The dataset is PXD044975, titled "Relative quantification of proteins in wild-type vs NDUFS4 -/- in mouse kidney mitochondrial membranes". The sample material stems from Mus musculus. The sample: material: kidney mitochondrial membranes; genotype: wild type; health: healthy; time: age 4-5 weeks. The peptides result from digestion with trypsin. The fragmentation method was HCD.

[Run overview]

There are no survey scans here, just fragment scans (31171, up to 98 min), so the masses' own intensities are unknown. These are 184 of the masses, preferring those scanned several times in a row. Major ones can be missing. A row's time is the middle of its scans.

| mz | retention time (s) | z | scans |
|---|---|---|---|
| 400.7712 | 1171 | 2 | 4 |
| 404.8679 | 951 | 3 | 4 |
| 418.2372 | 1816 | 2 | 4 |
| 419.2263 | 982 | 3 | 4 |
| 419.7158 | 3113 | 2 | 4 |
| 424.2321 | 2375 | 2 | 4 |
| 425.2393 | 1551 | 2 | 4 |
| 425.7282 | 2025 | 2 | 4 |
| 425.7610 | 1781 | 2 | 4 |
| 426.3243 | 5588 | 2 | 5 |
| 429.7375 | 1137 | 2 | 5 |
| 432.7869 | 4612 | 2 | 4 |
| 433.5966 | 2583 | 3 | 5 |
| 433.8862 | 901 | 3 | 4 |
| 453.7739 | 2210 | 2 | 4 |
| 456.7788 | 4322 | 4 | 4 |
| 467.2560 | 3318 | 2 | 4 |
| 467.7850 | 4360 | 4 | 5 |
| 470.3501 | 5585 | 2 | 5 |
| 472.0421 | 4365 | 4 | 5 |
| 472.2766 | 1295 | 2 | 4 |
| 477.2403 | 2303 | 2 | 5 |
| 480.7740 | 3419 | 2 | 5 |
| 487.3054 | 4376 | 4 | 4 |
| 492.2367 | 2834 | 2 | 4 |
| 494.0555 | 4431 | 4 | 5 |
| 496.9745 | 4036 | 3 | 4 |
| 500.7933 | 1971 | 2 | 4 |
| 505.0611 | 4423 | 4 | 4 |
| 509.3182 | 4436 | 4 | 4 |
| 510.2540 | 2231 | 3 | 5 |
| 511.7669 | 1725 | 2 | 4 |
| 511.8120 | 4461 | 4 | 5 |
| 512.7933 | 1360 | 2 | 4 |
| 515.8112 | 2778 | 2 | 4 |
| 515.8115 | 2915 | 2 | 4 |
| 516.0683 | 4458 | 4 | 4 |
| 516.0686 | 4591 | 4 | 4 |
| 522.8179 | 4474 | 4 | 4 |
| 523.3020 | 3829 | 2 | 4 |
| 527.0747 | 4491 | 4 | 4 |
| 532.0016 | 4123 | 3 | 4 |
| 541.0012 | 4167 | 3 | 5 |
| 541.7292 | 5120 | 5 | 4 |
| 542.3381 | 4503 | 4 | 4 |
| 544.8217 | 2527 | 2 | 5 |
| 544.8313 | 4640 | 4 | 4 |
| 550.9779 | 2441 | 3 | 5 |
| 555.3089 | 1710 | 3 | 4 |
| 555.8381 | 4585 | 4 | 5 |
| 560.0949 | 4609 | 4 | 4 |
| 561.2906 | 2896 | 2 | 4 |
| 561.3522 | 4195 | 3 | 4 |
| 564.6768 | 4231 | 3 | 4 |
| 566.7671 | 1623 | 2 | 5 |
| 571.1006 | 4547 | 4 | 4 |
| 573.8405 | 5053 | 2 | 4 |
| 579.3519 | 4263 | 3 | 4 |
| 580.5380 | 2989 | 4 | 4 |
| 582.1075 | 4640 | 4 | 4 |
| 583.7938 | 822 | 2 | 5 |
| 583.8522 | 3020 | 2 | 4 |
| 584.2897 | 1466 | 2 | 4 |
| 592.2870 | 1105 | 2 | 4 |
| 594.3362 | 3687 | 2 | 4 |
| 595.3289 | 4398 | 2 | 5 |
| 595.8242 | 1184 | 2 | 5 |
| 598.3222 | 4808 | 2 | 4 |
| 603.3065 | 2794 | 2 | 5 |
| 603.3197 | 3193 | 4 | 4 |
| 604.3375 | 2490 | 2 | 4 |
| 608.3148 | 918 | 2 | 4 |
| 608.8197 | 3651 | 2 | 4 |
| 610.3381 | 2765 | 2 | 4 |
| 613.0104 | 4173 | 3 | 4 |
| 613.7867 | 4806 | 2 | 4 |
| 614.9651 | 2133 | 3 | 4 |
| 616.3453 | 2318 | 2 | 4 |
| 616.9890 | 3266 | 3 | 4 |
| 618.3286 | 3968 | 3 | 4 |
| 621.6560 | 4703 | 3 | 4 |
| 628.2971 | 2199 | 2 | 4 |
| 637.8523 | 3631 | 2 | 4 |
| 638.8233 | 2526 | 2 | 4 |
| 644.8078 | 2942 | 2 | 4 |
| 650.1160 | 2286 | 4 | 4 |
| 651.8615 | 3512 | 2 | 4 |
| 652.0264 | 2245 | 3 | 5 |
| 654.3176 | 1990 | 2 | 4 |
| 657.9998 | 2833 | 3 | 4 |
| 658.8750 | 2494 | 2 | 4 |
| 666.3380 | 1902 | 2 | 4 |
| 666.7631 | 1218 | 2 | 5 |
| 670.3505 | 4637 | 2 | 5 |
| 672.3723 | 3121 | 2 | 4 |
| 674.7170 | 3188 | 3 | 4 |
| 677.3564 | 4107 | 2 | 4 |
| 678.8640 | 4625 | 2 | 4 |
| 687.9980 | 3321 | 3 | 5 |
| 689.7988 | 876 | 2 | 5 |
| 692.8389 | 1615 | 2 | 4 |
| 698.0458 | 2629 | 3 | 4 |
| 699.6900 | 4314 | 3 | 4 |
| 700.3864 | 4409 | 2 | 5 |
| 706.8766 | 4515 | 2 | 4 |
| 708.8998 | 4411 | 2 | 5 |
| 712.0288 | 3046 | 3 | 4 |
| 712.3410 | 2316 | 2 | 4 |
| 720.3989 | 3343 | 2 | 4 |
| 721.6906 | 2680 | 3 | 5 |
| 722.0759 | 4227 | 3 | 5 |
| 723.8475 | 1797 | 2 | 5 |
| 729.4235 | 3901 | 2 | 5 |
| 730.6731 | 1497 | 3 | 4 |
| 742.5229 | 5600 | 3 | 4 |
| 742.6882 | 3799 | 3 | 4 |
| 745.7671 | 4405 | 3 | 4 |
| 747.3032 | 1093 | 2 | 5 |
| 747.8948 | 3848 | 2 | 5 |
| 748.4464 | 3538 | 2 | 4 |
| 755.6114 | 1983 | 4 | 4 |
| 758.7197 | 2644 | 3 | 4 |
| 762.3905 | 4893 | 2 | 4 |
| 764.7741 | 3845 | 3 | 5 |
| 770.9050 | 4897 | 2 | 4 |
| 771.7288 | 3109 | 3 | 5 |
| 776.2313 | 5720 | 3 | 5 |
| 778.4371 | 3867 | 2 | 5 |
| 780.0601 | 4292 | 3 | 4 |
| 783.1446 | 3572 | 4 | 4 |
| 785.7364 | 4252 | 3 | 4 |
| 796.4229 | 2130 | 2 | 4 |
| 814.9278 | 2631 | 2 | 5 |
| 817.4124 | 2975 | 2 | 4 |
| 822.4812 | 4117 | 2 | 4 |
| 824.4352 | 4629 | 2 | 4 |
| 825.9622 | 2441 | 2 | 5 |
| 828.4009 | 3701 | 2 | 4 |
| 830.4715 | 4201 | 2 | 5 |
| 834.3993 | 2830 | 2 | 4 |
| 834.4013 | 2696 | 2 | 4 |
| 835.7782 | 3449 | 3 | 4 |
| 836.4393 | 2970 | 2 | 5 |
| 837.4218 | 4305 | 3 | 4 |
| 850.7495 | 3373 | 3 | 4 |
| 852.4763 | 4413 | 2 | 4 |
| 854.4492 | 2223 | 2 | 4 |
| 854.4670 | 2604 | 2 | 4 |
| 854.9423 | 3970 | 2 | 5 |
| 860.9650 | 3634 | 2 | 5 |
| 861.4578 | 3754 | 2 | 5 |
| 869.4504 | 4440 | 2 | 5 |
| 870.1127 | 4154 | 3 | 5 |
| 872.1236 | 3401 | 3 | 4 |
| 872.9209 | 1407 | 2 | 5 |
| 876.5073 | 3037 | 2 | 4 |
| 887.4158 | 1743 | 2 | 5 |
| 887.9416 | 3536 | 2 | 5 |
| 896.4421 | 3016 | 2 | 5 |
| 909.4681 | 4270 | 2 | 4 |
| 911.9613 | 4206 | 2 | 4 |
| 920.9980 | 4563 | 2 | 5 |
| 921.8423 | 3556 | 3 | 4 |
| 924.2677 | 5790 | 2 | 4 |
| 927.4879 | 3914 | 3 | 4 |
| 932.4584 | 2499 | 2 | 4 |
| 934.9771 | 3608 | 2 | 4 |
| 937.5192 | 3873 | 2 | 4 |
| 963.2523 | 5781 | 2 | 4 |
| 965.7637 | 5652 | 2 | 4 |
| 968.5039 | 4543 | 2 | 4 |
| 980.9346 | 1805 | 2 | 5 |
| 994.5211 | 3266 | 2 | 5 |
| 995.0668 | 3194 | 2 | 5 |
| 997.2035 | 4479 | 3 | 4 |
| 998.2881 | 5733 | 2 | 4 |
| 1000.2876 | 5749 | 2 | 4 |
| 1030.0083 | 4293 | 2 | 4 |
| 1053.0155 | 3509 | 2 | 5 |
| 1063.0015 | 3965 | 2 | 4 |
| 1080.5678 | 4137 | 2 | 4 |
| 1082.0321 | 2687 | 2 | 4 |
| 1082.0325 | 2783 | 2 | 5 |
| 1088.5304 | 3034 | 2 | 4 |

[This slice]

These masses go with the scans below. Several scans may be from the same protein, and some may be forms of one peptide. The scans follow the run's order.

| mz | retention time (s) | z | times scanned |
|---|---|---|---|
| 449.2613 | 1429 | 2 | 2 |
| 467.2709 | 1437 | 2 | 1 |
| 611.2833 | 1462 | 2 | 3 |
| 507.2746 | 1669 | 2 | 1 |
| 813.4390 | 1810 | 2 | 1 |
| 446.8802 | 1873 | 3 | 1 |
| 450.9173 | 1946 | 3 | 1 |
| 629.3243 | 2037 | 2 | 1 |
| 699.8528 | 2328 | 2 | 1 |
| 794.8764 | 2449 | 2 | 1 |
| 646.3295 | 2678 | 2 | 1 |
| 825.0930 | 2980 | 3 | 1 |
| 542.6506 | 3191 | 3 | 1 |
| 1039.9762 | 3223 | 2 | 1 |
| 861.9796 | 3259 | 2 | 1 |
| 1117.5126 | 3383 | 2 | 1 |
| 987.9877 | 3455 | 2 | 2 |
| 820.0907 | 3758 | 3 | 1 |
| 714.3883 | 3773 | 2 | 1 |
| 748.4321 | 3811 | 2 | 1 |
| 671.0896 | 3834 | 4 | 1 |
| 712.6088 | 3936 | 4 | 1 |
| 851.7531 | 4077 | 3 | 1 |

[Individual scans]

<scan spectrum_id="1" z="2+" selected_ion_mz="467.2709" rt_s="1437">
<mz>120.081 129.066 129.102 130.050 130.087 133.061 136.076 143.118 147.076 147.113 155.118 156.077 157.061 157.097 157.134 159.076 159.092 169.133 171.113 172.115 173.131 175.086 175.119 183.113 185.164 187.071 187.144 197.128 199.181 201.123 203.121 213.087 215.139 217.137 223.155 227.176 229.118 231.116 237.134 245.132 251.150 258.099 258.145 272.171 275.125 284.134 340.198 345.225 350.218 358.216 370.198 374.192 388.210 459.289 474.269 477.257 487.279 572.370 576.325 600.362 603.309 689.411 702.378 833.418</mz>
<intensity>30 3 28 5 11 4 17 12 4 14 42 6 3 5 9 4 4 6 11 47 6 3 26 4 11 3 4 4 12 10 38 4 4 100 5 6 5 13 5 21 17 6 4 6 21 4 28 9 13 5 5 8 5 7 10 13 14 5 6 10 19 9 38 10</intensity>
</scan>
Candidates:
#1 MILVHHLA, 0.50
#2 another sequence or form, 0.50
Protein: Low-density lipoprotein receptor-related protein 2 (Lrp2, A2ARV4), if the peptide is right
Assignments:
217.137: a2
245.132: b2
340.198: y3
350.218: internal LVH
358.216: b3
374.192: internal VHH
388.210: internal HHL
477.257: y4
487.279: internal LVHH
576.325: y5
689.411: y6

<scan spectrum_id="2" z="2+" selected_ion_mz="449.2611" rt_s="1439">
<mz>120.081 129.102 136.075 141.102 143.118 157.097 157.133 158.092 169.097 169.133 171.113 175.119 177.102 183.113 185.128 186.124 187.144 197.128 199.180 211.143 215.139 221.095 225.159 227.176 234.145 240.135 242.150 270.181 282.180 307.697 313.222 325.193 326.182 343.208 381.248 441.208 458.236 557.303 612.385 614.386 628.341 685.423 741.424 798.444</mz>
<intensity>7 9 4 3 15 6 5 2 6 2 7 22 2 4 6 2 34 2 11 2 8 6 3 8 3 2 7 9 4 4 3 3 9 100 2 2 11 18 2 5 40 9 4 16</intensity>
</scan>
Candidates:
#1 VGIAVDPAR, 0.99
Protein: Low-density lipoprotein receptor-related protein 2 (Lrp2, A2ARV4)
Assignments:
129.102: a2
141.102: internal PA-CO
143.118: internal GI-CO
157.097: b2
157.133: internal IA-CO
158.092: y1-NH3
169.097: internal PA
171.113: internal GI
175.119: y1
185.128: internal IA
242.150: internal GIA
270.181: b3
326.182: y3-NH3
343.208: y3
441.208: y4-NH3
458.236: y4
557.303: y5
628.341: y6
741.424: y7
798.444: y8

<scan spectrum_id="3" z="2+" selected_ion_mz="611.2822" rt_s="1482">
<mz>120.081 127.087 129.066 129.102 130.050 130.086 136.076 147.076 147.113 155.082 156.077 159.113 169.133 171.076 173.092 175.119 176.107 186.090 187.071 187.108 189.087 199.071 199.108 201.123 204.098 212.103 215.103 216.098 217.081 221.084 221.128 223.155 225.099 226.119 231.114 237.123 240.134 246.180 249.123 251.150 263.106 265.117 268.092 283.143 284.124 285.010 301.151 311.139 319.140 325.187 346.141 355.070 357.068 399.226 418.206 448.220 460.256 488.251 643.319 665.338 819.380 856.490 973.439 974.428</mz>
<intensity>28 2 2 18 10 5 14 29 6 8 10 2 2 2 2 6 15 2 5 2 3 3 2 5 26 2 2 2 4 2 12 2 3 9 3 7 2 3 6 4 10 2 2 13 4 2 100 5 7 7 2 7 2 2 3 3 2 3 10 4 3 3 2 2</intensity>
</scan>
Candidates:
#1 FTDTNPQVYH, 0.75
#2 another sequence or form, 0.25
Protein: Low-density lipoprotein receptor-related protein 2 (Lrp2, A2ARV4), if the peptide is right
Assignments:
120.081: imm F
136.076: imm Y
156.077: y1
221.128: a2
231.114: b2-H2O
249.123: b2
319.140: y2
325.187: internal PQV
346.141: b3-H2O
418.206: y3
488.251: internal PQVY
643.319: y5
973.439: y8

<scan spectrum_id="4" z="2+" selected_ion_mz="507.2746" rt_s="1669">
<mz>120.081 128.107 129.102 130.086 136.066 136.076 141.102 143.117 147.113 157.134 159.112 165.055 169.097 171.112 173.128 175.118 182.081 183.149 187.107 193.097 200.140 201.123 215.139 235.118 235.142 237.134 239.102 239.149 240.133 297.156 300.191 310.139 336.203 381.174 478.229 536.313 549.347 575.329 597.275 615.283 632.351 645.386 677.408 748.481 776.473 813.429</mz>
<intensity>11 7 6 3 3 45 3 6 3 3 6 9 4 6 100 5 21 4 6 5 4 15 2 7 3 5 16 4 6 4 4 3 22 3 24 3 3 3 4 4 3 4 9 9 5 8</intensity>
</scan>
Candidates:
#1 SIVVHPAAGY, 0.99
Protein: Low-density lipoprotein receptor-related protein 2 (Lrp2, A2ARV4)
Assignments:
136.076: imm Y
141.102: internal PA-CO
169.097: internal PA
173.128: a2
182.081: y1
201.123: b2
235.118: internal HP
237.134: internal VH
239.102: y2
240.133: internal PAA
297.156: internal PAAG
300.191: b3
310.139: y3
336.203: internal VVH
381.174: y4
478.229: y5
536.313: b5
615.283: y6
813.429: y8

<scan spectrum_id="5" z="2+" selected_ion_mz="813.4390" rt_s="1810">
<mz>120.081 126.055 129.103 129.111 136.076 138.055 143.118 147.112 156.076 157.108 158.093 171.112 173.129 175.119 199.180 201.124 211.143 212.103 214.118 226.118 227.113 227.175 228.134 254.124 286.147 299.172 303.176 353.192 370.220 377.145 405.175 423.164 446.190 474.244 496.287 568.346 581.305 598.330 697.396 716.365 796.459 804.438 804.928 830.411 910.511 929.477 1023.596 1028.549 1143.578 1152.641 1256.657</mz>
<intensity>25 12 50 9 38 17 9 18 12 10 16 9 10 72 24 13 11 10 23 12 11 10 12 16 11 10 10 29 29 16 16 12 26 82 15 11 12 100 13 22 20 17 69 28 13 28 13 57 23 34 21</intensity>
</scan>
Candidates:
#1 VNRIDVVNLEGNQR, 0.99
Protein: Low-density lipoprotein receptor-related protein 2 (Lrp2, A2ARV4)
Assignments:
157.108: y1-H2O
158.093: y1-NH3
175.119: y1
214.118: b2
228.134: internal NL
286.147: y2-NH3
303.176: y2
353.192: b3-NH3
370.220: b3
474.244: y4
581.305: b5-NH3
598.330: b5
697.396: b6
716.365: y6
796.459: b7
804.438: prec-H2O++
804.928: prec-NH3++
830.411: y7
910.511: b8
929.477: y8
1023.596: b9
1028.549: y9
1143.578: y10
1152.641: b10
1256.657: y11

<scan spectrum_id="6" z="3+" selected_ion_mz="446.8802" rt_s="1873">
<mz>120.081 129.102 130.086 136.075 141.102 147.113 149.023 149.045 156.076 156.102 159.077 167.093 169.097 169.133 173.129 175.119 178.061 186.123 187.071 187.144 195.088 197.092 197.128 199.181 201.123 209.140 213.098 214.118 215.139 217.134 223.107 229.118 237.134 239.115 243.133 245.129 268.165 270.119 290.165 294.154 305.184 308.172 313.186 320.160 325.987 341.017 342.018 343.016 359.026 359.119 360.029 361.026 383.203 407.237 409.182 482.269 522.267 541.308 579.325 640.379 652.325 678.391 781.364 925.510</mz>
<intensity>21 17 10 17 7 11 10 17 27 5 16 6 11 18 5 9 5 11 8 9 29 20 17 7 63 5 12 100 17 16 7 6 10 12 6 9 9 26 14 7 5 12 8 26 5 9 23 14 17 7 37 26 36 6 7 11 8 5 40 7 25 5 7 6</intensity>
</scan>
Candidates:
#1 LGHVDQMTHPFG, 0.80
#2 another sequence or form, 0.20
Protein: Low-density lipoprotein receptor-related protein 2 (Lrp2, A2ARV4), if the peptide is right
Assignments:
120.081: imm F
223.107: y2
290.165: b3-H2O
308.172: b3
320.160: y3
407.237: b4
409.182: y7++
522.267: b5
781.364: b7

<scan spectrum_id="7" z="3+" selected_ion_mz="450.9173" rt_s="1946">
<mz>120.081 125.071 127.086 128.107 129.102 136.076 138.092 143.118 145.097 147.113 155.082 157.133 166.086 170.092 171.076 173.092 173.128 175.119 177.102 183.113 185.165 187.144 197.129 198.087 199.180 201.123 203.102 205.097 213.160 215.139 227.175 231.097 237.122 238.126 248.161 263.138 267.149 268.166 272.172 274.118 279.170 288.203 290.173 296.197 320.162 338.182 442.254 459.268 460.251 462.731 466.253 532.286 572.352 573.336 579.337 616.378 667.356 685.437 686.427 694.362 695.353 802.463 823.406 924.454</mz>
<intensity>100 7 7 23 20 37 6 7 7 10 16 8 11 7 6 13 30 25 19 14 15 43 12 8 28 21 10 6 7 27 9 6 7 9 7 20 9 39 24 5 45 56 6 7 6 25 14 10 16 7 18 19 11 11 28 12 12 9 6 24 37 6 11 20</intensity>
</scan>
Candidates:
#1 VTLITEN(deam)LGHPR, 0.99
Protein: Low-density lipoprotein receptor-related protein 2 (Lrp2, A2ARV4)
Assignments:
173.128: a2
175.119: y1
183.113: b2-H2O
201.123: b2
272.172: y2
290.173: y5++
296.197: b3-H2O
462.731: y8++
466.253: y4
579.337: y5
694.362: y6
823.406: y7
924.454: y8

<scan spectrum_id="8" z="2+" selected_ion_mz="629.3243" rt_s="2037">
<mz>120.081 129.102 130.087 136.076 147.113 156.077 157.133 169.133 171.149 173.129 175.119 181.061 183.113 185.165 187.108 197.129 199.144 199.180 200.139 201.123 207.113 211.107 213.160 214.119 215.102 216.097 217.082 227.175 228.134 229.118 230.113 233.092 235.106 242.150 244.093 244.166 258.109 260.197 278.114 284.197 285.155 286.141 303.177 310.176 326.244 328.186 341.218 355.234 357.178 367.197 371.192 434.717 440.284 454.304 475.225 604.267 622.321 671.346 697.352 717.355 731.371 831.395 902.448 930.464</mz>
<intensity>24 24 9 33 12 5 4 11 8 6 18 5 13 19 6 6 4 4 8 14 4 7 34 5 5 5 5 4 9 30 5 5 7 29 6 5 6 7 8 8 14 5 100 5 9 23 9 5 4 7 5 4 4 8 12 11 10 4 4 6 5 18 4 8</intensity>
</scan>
Candidates:
#1 IDVVNLEGN(deam)QR, 0.98
Protein: Low-density lipoprotein receptor-related protein 2 (Lrp2, A2ARV4)
Assignments:
175.119: y1
201.123: a2
211.107: b2-H2O
229.118: b2
303.177: y2
310.176: b3-H2O
328.186: b3
357.178: internal NLE
475.225: y4
604.267: y5
717.355: y6
831.395: y7
930.464: y8

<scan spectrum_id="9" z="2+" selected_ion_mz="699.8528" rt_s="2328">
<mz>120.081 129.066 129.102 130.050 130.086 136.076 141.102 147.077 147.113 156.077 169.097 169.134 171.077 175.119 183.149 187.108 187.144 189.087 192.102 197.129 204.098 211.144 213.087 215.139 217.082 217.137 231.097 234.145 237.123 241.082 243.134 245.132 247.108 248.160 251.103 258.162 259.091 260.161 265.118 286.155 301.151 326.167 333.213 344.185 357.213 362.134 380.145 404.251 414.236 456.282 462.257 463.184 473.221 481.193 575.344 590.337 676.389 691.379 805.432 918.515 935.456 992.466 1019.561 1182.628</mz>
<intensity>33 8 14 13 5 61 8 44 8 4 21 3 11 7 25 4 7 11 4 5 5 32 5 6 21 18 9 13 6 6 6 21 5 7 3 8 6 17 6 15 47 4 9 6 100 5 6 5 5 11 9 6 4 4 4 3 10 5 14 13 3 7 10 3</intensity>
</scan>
Candidates:
#1 TDYTLETIEVSK, 0.99
Protein: Low-density lipoprotein receptor-related protein 2 (Lrp2, A2ARV4)
Assignments:
129.102: y1-H2O
130.086: y1-NH3
136.076: imm Y
147.113: y1
189.087: a2
217.082: b2
234.145: y2
333.213: y3
344.185: internal TLE
362.134: b3-H2O
380.145: b3
462.257: y4
463.184: b4-H2O
473.221: internal ETIE
481.193: b4
575.344: y5
676.389: y6
805.432: y7
918.515: y8
1019.561: y9
1182.628: y10

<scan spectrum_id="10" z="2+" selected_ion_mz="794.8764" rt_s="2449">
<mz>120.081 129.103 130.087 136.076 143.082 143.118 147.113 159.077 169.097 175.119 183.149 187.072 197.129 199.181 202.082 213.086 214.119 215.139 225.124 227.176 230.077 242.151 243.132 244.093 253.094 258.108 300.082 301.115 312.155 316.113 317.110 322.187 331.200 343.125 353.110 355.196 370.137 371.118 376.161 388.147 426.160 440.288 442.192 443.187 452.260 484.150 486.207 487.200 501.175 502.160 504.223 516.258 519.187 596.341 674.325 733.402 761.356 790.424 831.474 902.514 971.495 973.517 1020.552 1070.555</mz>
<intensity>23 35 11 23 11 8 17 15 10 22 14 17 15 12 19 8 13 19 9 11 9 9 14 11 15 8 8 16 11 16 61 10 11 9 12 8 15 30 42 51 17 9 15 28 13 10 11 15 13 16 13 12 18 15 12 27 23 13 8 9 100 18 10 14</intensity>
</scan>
Candidates:
#1 SNDAMVPISGIQHGY, 0.99
Protein: Low-density lipoprotein receptor-related protein 2 (Lrp2, A2ARV4)
Assignments:
136.076: imm Y
159.077: internal DA-CO
187.072: internal DA
197.129: internal VP
202.082: b2
230.077: internal ND
242.151: internal IQ
300.082: b3-NH3
301.115: internal NDA
317.110: b3
355.196: internal PISG
370.137: b4-H2O
371.118: b4-NH3
376.161: y3
388.147: b4
486.207: y4-H2O
501.175: b5-H2O
502.160: b5-NH3
504.223: y4
519.187: b5
596.341: internal PISGIQ
674.325: y6
761.356: y7
971.495: y9
1070.555: y10

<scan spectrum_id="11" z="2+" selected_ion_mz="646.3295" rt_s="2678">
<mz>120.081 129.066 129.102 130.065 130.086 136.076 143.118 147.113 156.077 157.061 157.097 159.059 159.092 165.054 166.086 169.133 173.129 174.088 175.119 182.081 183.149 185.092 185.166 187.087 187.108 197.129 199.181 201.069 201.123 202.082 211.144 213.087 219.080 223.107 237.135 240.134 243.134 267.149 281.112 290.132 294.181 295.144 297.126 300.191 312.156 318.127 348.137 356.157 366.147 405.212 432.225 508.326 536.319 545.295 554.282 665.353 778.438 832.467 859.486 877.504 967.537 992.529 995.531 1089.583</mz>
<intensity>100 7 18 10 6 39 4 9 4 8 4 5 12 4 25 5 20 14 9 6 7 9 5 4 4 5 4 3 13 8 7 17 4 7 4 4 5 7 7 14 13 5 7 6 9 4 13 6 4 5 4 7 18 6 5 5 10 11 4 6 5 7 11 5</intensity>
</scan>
Against scan 4, this peptide measures about 278.11 Da heavier. The peaks in common include that scan's b2, b3 and b5.
Candidates:
#1 SIVVHPAAGYMF, 0.99
Protein: Low-density lipoprotein receptor-related protein 2 (Lrp2, A2ARV4)
Assignments:
120.081: imm F
129.066: internal AG
136.076: imm Y
166.086: y1
173.129: a2
201.123: b2
237.135: internal VH
240.134: internal PAA
297.126: y2
300.191: b3
508.326: a5
536.319: b5
832.467: b9
967.537: a10
995.531: b10

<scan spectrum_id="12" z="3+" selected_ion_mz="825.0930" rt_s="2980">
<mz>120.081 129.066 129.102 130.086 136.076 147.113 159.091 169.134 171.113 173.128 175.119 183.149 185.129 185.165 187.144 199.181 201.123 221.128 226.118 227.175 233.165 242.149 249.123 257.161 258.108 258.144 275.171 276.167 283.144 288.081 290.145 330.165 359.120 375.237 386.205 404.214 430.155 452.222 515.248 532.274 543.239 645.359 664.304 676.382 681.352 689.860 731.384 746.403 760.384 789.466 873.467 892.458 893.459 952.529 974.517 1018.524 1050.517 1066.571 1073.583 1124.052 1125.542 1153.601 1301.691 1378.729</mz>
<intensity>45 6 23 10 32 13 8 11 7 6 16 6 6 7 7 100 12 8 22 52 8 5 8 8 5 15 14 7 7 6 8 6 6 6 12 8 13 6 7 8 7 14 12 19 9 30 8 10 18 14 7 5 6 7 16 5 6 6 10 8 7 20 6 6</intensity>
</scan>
Candidates:
#1 ILFTGNM(ox)EHLEVVTLDIQEQK, 0.99
Protein: Low-density lipoprotein receptor-related protein 2 (Lrp2, A2ARV4)
Assignments:
120.081: imm F
129.102: y1-H2O
130.086: y1-NH3
147.113: y1
173.128: internal VT-CO
199.181: a2
201.123: internal VT
221.128: internal FT-CO
227.175: b2
242.149: internal IQ
249.123: internal FT
257.161: y2-H2O
258.108: internal QE
258.144: y2-NH3
275.171: y2
330.165: internal TLD
386.205: y3-H2O
404.214: y3
515.248: y4-NH3
532.274: y4
645.359: y5
760.384: y6
873.467: y7
974.517: y8
1018.524: y18-CH4SO++
1050.517: y18++
1073.583: y9
1124.052: y19++
1301.691: y11

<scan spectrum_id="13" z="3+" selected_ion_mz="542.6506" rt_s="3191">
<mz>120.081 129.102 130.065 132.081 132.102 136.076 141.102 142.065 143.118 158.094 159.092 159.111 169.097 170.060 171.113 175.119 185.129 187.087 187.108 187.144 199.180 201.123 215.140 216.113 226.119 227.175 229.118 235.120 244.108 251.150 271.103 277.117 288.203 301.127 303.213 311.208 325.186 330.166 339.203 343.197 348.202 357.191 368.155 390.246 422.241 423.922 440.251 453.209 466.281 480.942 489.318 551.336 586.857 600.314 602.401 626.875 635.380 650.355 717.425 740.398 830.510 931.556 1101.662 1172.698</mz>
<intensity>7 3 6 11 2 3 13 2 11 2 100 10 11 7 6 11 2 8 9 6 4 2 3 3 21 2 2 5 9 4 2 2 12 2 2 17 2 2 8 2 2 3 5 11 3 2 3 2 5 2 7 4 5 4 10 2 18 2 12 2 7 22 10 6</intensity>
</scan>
Candidates:
#1 LGWPAGITLDLVSKR, 0.99
Protein: Low-density lipoprotein receptor-related protein 2 (Lrp2, A2ARV4)
Assignments:
141.102: internal PA-CO
143.118: a2
158.094: y1-NH3
159.092: imm W
159.111: internal VS-CO
169.097: internal PA
171.113: b2
175.119: y1
187.108: internal VS
187.144: internal IT-CO
201.123: internal LD-CO
215.140: internal IT
216.113: internal GW-CO
226.119: internal PAG
229.118: internal LD
244.108: internal GW
303.213: y2
330.166: internal TLD
339.203: internal PAGI
343.197: internal AGIT
357.191: b3
390.246: y3
423.922: y12+++
440.251: internal PAGIT
466.281: y8++
489.318: y4
551.336: y10++
586.857: y11++
602.401: y5
635.380: y12++
717.425: y6
830.510: y7
931.556: y8
1101.662: y10
1172.698: y11

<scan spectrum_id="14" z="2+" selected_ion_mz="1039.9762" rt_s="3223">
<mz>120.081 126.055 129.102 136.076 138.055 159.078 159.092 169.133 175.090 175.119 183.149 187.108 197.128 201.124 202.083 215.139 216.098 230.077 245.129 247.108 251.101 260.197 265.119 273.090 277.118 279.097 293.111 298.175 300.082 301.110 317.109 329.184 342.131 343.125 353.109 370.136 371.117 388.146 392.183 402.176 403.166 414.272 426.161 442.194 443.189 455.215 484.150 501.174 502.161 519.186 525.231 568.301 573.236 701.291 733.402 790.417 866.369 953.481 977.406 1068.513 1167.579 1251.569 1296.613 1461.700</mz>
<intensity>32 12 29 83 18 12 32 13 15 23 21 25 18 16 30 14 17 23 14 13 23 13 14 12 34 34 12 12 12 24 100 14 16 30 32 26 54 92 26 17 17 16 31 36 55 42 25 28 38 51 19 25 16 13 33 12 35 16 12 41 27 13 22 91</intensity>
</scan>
Compared with scan 10, the neutral mass is about 490.20 Da heavier. Shared peaks include that scan's b2, b3, b4 and b5. Shifted by that mass: that scan's y3 to 866.369 (y7 here), y7 to 1251.569 (y11 here), y9 to 1461.700 (y13 here).
Candidates:
#1 SNDAMVPISGIQHGYDVEF, 0.90
Protein: Low-density lipoprotein receptor-related protein 2 (Lrp2, A2ARV4)
Assignments:
120.081: imm F
136.076: imm Y
169.133: internal VP-CO
197.128: internal VP
201.124: internal IS
202.083: b2
230.077: internal ND
251.101: internal YD-CO
277.118: y2-H2O
279.097: internal YD
298.175: internal PIS
300.082: b3-NH3
317.109: b3
370.136: b4-H2O
371.117: b4-NH3
388.146: b4
501.174: b5-H2O
502.161: b5-NH3
519.186: b5
866.369: y7
977.406: y8-NH3
1251.569: y11
1461.700: y13

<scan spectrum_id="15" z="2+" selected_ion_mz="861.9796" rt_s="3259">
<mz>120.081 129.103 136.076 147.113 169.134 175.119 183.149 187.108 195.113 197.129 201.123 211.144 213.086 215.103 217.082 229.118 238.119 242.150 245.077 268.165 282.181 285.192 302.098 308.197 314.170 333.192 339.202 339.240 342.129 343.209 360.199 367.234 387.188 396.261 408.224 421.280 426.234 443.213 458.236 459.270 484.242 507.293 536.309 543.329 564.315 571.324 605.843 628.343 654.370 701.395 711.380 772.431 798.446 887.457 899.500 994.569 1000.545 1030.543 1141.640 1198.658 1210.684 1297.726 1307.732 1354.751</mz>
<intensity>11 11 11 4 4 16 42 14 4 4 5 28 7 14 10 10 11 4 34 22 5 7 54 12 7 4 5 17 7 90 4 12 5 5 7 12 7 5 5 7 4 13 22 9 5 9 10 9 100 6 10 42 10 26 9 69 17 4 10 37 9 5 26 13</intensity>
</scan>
Relative to scan 2, this peptide measures about 825.44 Da heavier. Shared peaks include scan 2's y1, y3, y4, y6 and y8.
Candidates:
#1 GTPLGVGFPVGIAVDPAR, 0.99
Protein: Low-density lipoprotein receptor-related protein 2 (Lrp2, A2ARV4)
Assignments:
120.081: imm F
175.119: y1
238.119: b3-H2O
242.150: internal GIA
268.165: internal PLG
343.209: y3
367.234: internal PLGV
408.224: b5-H2O
426.234: b5
458.236: y4
507.293: b6-H2O
564.315: b7-H2O
571.324: y11++
628.343: y6
711.380: b8-H2O
798.446: y8
994.569: y10
1141.640: y11
1198.658: y12
1297.726: y13
1354.751: y14

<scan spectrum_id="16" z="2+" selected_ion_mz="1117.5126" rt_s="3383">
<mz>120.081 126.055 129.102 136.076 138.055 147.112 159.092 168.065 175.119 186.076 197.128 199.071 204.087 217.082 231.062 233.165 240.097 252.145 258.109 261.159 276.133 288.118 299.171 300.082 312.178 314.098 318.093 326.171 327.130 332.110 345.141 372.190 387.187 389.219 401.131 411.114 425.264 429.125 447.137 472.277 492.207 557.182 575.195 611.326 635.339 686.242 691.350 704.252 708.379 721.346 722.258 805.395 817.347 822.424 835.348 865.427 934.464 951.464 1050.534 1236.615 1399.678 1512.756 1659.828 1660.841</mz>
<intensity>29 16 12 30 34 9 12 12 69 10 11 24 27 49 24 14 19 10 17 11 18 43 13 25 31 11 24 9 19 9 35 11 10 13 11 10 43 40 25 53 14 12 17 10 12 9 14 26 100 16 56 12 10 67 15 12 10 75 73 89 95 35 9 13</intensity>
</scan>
Candidates:
#1 DDSEQFIYWVENPGEIHR, 0.99
Protein: Low-density lipoprotein receptor-related protein 2 (Lrp2, A2ARV4)
Assignments:
120.081: imm F
136.076: imm Y
159.092: imm W
175.119: y1
199.071: internal SE-H2O
217.082: internal SE
231.062: b2
233.165: internal FI-CO
240.097: internal EQ-H2O
258.109: internal EQ
261.159: internal FI
276.133: internal QF
300.082: b3-H2O
312.178: y2
314.098: internal DSE-H2O
318.093: b3
327.130: internal SEQ-H2O
332.110: internal DSE
345.141: internal SEQ
389.219: internal QFI
425.264: y3
429.125: b4-H2O
447.137: b4
492.207: internal SEQF
557.182: b5-H2O
575.195: b5
611.326: y5
691.350: y6-NH3
704.252: b6-H2O
708.379: y6
722.258: b6
805.395: y7-NH3
822.424: y7
835.348: b7
951.464: y8
1050.534: y9
1236.615: y10
1399.678: y11
1512.756: y12
1659.828: y13
1660.841: y13 iso1

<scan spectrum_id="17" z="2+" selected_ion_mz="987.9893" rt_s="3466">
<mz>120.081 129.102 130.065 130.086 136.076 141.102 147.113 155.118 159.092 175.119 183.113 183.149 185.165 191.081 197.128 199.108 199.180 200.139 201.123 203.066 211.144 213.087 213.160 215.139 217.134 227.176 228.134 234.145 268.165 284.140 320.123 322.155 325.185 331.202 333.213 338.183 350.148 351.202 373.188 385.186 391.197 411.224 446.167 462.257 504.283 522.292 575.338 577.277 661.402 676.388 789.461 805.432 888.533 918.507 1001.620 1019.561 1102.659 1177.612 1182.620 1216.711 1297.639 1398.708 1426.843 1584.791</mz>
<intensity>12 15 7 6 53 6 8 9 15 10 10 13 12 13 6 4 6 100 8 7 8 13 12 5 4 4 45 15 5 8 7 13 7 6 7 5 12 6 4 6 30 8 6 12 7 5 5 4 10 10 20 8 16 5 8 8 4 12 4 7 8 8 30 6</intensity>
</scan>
Against scan 9, the neutral mass is about 576.27 Da heavier. Recurring here: that scan's y3, y4, y5, y6, y7, y8, y9 and y10.
Candidates:
#1 NIYWTDYTLETIEVSK, 0.99
Protein: Low-density lipoprotein receptor-related protein 2 (Lrp2, A2ARV4)
Assignments:
129.102: y1-H2O
130.086: y1-NH3
136.076: imm Y
147.113: y1
159.092: imm W
197.128: internal TL-H2O
200.139: a2
215.139: internal TL
228.134: b2
234.145: y2
322.155: internal YW-CO
333.213: y3
350.148: internal YW
373.188: b3-H2O
391.197: b3
462.257: y4
575.338: y5
577.277: b4
676.388: y6
805.432: y7
918.507: y8
1019.561: y9
1182.620: y10
1297.639: y11
1398.708: y12
1584.791: y13
Likely interfering peptide: VLSSYPINTLVGAPIIYR, 2+, precursor 988.56. Ions: y1 175.119, b2 213.160, y2 338.183, y5 661.402, y7 789.461, y8 888.533, y9 1001.620, y10 1102.659, y11 1216.711, y13 1426.843

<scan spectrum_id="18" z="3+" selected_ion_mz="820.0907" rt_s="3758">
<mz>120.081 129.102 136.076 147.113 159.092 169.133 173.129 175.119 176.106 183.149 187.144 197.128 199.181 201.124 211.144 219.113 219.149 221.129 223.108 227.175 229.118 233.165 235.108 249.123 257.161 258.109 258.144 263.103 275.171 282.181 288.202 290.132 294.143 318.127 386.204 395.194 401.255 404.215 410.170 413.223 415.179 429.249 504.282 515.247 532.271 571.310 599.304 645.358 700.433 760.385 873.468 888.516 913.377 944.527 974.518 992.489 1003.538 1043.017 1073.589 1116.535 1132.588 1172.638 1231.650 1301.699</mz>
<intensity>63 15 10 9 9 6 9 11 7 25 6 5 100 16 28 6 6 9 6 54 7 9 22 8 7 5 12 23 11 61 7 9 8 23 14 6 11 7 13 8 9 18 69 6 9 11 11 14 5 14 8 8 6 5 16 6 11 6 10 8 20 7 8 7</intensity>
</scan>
Against scan 12, this peptide measures about 15.01 Da lighter. The peaks in common include that scan's y3, y4, y5, y6, y7, y8, y9 and y11. Shifted by that mass, divided by the ion's charge: scan 12's y18++ to 1043.017, y19++ to 1116.535.
Candidates:
#1 ILFTGN(deam)MEHLEVVTLDIQEQK, 0.90
Protein: Low-density lipoprotein receptor-related protein 2 (Lrp2, A2ARV4)
Assignments:
120.081: imm F
129.102: y1-H2O
147.113: y1
199.181: a2
227.175: b2
257.161: y2-H2O
258.144: y2-NH3
275.171: y2
386.204: y3-H2O
404.215: y3
515.247: y4-NH3
532.271: y4
645.358: y5
760.385: y6
873.468: y7
974.518: y8
992.489: y17++
1043.017: y18++
1073.589: y9
1116.535: y19++
1301.699: y11

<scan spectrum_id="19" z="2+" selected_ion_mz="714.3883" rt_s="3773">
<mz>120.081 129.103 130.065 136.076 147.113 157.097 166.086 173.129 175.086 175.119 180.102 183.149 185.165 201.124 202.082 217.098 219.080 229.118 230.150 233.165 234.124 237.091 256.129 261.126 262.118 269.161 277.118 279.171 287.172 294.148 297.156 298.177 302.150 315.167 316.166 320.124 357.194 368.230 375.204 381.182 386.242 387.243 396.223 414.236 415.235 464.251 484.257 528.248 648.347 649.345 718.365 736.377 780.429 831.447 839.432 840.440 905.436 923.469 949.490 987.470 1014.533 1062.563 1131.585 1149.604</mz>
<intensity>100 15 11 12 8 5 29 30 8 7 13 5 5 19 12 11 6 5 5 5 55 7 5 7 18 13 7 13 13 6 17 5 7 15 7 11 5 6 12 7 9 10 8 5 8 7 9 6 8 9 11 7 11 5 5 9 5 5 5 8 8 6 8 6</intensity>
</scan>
Candidates:
#1 GGSLVPHPFGISLF, 0.99
Protein: Low-density lipoprotein receptor-related protein 2 (Lrp2, A2ARV4)
Assignments:
120.081: imm F
166.086: y1
202.082: b3
279.171: y2
287.172: a4
297.156: b4-H2O
302.150: internal PFG
315.167: b4
386.242: a5
396.223: b5-H2O
414.236: b5
415.235: internal PFGI
648.347: b7
649.345: internal PHPFGI
780.429: y7
949.490: b10
1014.533: y9
1149.604: b12

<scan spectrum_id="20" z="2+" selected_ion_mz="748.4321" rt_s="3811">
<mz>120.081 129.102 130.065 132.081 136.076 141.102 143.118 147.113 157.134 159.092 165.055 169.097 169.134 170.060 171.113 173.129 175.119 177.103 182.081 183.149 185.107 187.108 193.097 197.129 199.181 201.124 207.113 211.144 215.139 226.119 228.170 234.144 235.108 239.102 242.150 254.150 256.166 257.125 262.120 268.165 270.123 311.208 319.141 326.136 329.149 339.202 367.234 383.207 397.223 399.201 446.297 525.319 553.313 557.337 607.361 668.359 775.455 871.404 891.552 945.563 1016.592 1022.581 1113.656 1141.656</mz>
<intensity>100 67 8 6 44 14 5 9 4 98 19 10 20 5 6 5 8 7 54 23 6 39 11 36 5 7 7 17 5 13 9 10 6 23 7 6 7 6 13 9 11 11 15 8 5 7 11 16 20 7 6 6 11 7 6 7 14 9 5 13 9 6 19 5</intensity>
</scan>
Candidates:
#1 (+26)-LGWPAGITLDLVSK, 0.85
#2 another sequence or form, 0.15
Protein: Low-density lipoprotein receptor-related protein 2 (Lrp2, A2ARV4)
Assignments:
129.102: y1-H2O
147.113: y1
159.092: imm W
169.134: a2
197.129: b2
226.119: internal PAG
234.144: y2
242.150: internal AGI
339.202: internal PAGI
383.207: b3
446.297: y4
557.337: y11++
775.455: y7
945.563: y9
1016.592: y10
1113.656: y11

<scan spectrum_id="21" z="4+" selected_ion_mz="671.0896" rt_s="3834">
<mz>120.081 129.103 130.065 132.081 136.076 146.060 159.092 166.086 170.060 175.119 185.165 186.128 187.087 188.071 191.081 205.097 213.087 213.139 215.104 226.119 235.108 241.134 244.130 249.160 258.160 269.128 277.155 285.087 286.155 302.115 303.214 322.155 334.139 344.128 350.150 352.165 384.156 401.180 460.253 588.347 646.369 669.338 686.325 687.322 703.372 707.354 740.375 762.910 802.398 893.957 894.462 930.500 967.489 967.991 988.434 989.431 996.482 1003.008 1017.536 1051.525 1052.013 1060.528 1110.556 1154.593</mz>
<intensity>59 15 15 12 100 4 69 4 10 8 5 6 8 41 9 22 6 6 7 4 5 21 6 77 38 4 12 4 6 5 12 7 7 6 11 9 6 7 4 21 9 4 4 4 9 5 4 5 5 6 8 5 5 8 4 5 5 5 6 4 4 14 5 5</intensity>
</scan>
Candidates:
#1 LYWVDAFFDKIEHSNLDGLDRK, 0.99
Protein: Low-density lipoprotein receptor-related protein 2 (Lrp2, A2ARV4)
Assignments:
120.081: imm F
129.103: y1-H2O
136.076: imm Y
159.092: imm W
215.104: internal VD
244.130: internal DK
249.160: a2
258.160: internal WV-CO
277.155: b2
286.155: internal WV
303.214: y2
322.155: internal YW-CO
334.139: internal DAF
350.150: internal YW
401.180: internal WVD
588.347: y5
703.372: y6
707.354: y18+++
740.375: y19+++
762.910: y13++
802.398: y20+++
893.957: y15++
894.462: y15++ iso1
930.500: y8
967.489: y16++
967.991: y16++ iso1
1003.008: y17++
1017.536: y9
1051.525: y18-H2O++
1052.013: y18-NH3++
1060.528: y18++
1154.593: y10

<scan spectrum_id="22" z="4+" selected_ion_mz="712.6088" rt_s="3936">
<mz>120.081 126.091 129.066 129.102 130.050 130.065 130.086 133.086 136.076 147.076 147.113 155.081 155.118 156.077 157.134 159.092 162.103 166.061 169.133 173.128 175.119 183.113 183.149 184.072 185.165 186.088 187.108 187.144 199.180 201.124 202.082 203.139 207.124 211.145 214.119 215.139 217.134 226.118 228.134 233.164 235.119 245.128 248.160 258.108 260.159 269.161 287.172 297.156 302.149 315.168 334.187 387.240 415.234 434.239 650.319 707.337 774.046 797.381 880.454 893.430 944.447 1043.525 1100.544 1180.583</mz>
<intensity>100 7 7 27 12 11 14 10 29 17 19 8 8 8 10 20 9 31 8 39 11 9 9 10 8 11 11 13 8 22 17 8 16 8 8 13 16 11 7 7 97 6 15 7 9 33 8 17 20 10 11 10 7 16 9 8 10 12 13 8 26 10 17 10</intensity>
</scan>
Candidates:
#1 GGSLVPHPFGISLFEEHVFFTDWTK, 0.99
Protein: Low-density lipoprotein receptor-related protein 2 (Lrp2, A2ARV4)
Assignments:
120.081: imm F
129.102: y1-H2O
130.086: y1-NH3
147.113: y1
159.092: imm W
184.072: b3-H2O
202.082: b3
248.160: y2
287.172: a4
297.156: b4-H2O
302.149: internal PFG
315.168: b4
334.187: internal VPH
415.234: internal PFGI
434.239: y3
650.319: y5
797.381: y6
893.430: y14++
944.447: y7
1043.525: y8
1100.544: y18++
1180.583: y9

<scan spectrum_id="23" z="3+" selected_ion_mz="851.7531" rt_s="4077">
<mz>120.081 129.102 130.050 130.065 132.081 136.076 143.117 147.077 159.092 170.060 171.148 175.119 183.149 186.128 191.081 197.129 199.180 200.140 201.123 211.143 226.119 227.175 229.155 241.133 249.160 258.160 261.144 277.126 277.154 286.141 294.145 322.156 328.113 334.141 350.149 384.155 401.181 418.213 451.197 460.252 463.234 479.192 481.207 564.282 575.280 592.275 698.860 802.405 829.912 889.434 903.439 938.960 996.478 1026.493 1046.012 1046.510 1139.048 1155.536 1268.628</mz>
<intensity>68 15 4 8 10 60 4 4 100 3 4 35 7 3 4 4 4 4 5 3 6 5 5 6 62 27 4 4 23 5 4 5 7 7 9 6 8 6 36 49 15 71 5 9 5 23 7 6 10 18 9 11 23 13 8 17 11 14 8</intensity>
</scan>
Compared with scan 21, this peptide measures about 128.09 Da lighter. Recurring here: scan 21's b2. Shifted by that mass: scan 21's y2 to 175.119 (y1 here), y5 to 460.252 (y4 here), y6 to 575.280 (y5 here), y8 to 802.405 (y7 here), y9 to 889.434 (y8 here).
Candidates:
#1 LYWVDAFFDKIEHSNLDGLDR, 0.99
Protein: Low-density lipoprotein receptor-related protein 2 (Lrp2, A2ARV4)
Assignments:
120.081: imm F
136.076: imm Y
159.092: imm W
175.119: y1
249.160: a2
277.154: b2
286.141: internal VDA
322.156: internal YW-CO
334.141: internal DAF
350.149: internal YW
401.181: internal WVD
460.252: y4
463.234: b3
481.207: internal DAFF
575.280: y5
698.860: y12++
802.405: y7
829.912: y14++
889.434: y8
903.439: y15++
938.960: y16++
996.478: y17++
1026.493: y9
1046.012: y18++
1046.510: y18++ iso1
1139.048: y19++
1155.536: y10
1268.628: y11

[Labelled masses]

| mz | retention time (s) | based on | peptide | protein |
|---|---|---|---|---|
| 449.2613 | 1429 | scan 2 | VGIAVDPAR | Lrp2 |
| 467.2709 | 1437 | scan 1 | MILVHHLA (uncertain) | Lrp2, if the peptide is right |
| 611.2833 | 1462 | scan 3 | FTDTNPQVYH (uncertain) | Lrp2, if the peptide is right |
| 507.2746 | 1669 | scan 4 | SIVVHPAAGY | Lrp2 |
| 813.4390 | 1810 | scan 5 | VNRIDVVNLEGNQR | Lrp2 |
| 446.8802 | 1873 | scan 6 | LGHVDQMTHPFG (uncertain) | Lrp2, if the peptide is right |
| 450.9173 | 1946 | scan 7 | VTLITEN(deam)LGHPR | Lrp2 |
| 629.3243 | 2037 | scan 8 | IDVVNLEGN(deam)QR | Lrp2 |
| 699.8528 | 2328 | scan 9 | TDYTLETIEVSK | Lrp2 |
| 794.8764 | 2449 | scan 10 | SNDAMVPISGIQHGY | Lrp2 |
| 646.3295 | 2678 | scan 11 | SIVVHPAAGYMF | Lrp2 |
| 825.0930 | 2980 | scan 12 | ILFTGNM(ox)EHLEVVTLDIQEQK | Lrp2 |
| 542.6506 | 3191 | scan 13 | LGWPAGITLDLVSKR | Lrp2 |
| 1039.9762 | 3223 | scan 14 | SNDAMVPISGIQHGYDVEF | Lrp2 |
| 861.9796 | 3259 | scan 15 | GTPLGVGFPVGIAVDPAR | Lrp2 |
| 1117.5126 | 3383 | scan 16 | DDSEQFIYWVENPGEIHR | Lrp2 |
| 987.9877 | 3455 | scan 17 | NIYWTDYTLETIEVSK | Lrp2 |
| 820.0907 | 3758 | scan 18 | ILFTGN(deam)MEHLEVVTLDIQEQK | Lrp2 |
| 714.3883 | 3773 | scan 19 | GGSLVPHPFGISLF | Lrp2 |
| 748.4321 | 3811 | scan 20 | (+26)-LGWPAGITLDLVSK | Lrp2 |
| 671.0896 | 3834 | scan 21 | LYWVDAFFDKIEHSNLDGLDRK | Lrp2 |
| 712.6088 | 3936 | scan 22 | GGSLVPHPFGISLFEEHVFFTDWTK | Lrp2 |
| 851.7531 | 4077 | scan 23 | LYWVDAFFDKIEHSNLDGLDR | Lrp2 |

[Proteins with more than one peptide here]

- Scans 2, 4, 5, 7, 8, 9, 10, 11, 12, 13, 14, 15, 16, 17, 18, 19, 20, 21, 22 and 23: 19 peptides of Low-density lipoprotein receptor-related protein 2 (Lrp2, A2ARV4). These scans cover residues 487-512, 555-569, 596-620, 829-840, 883-904, 1523-1538, 1768-1804, 1866-1883 and 1913-1933 of its 4660 residues. Scans 1, 3 and 6 may belong here too.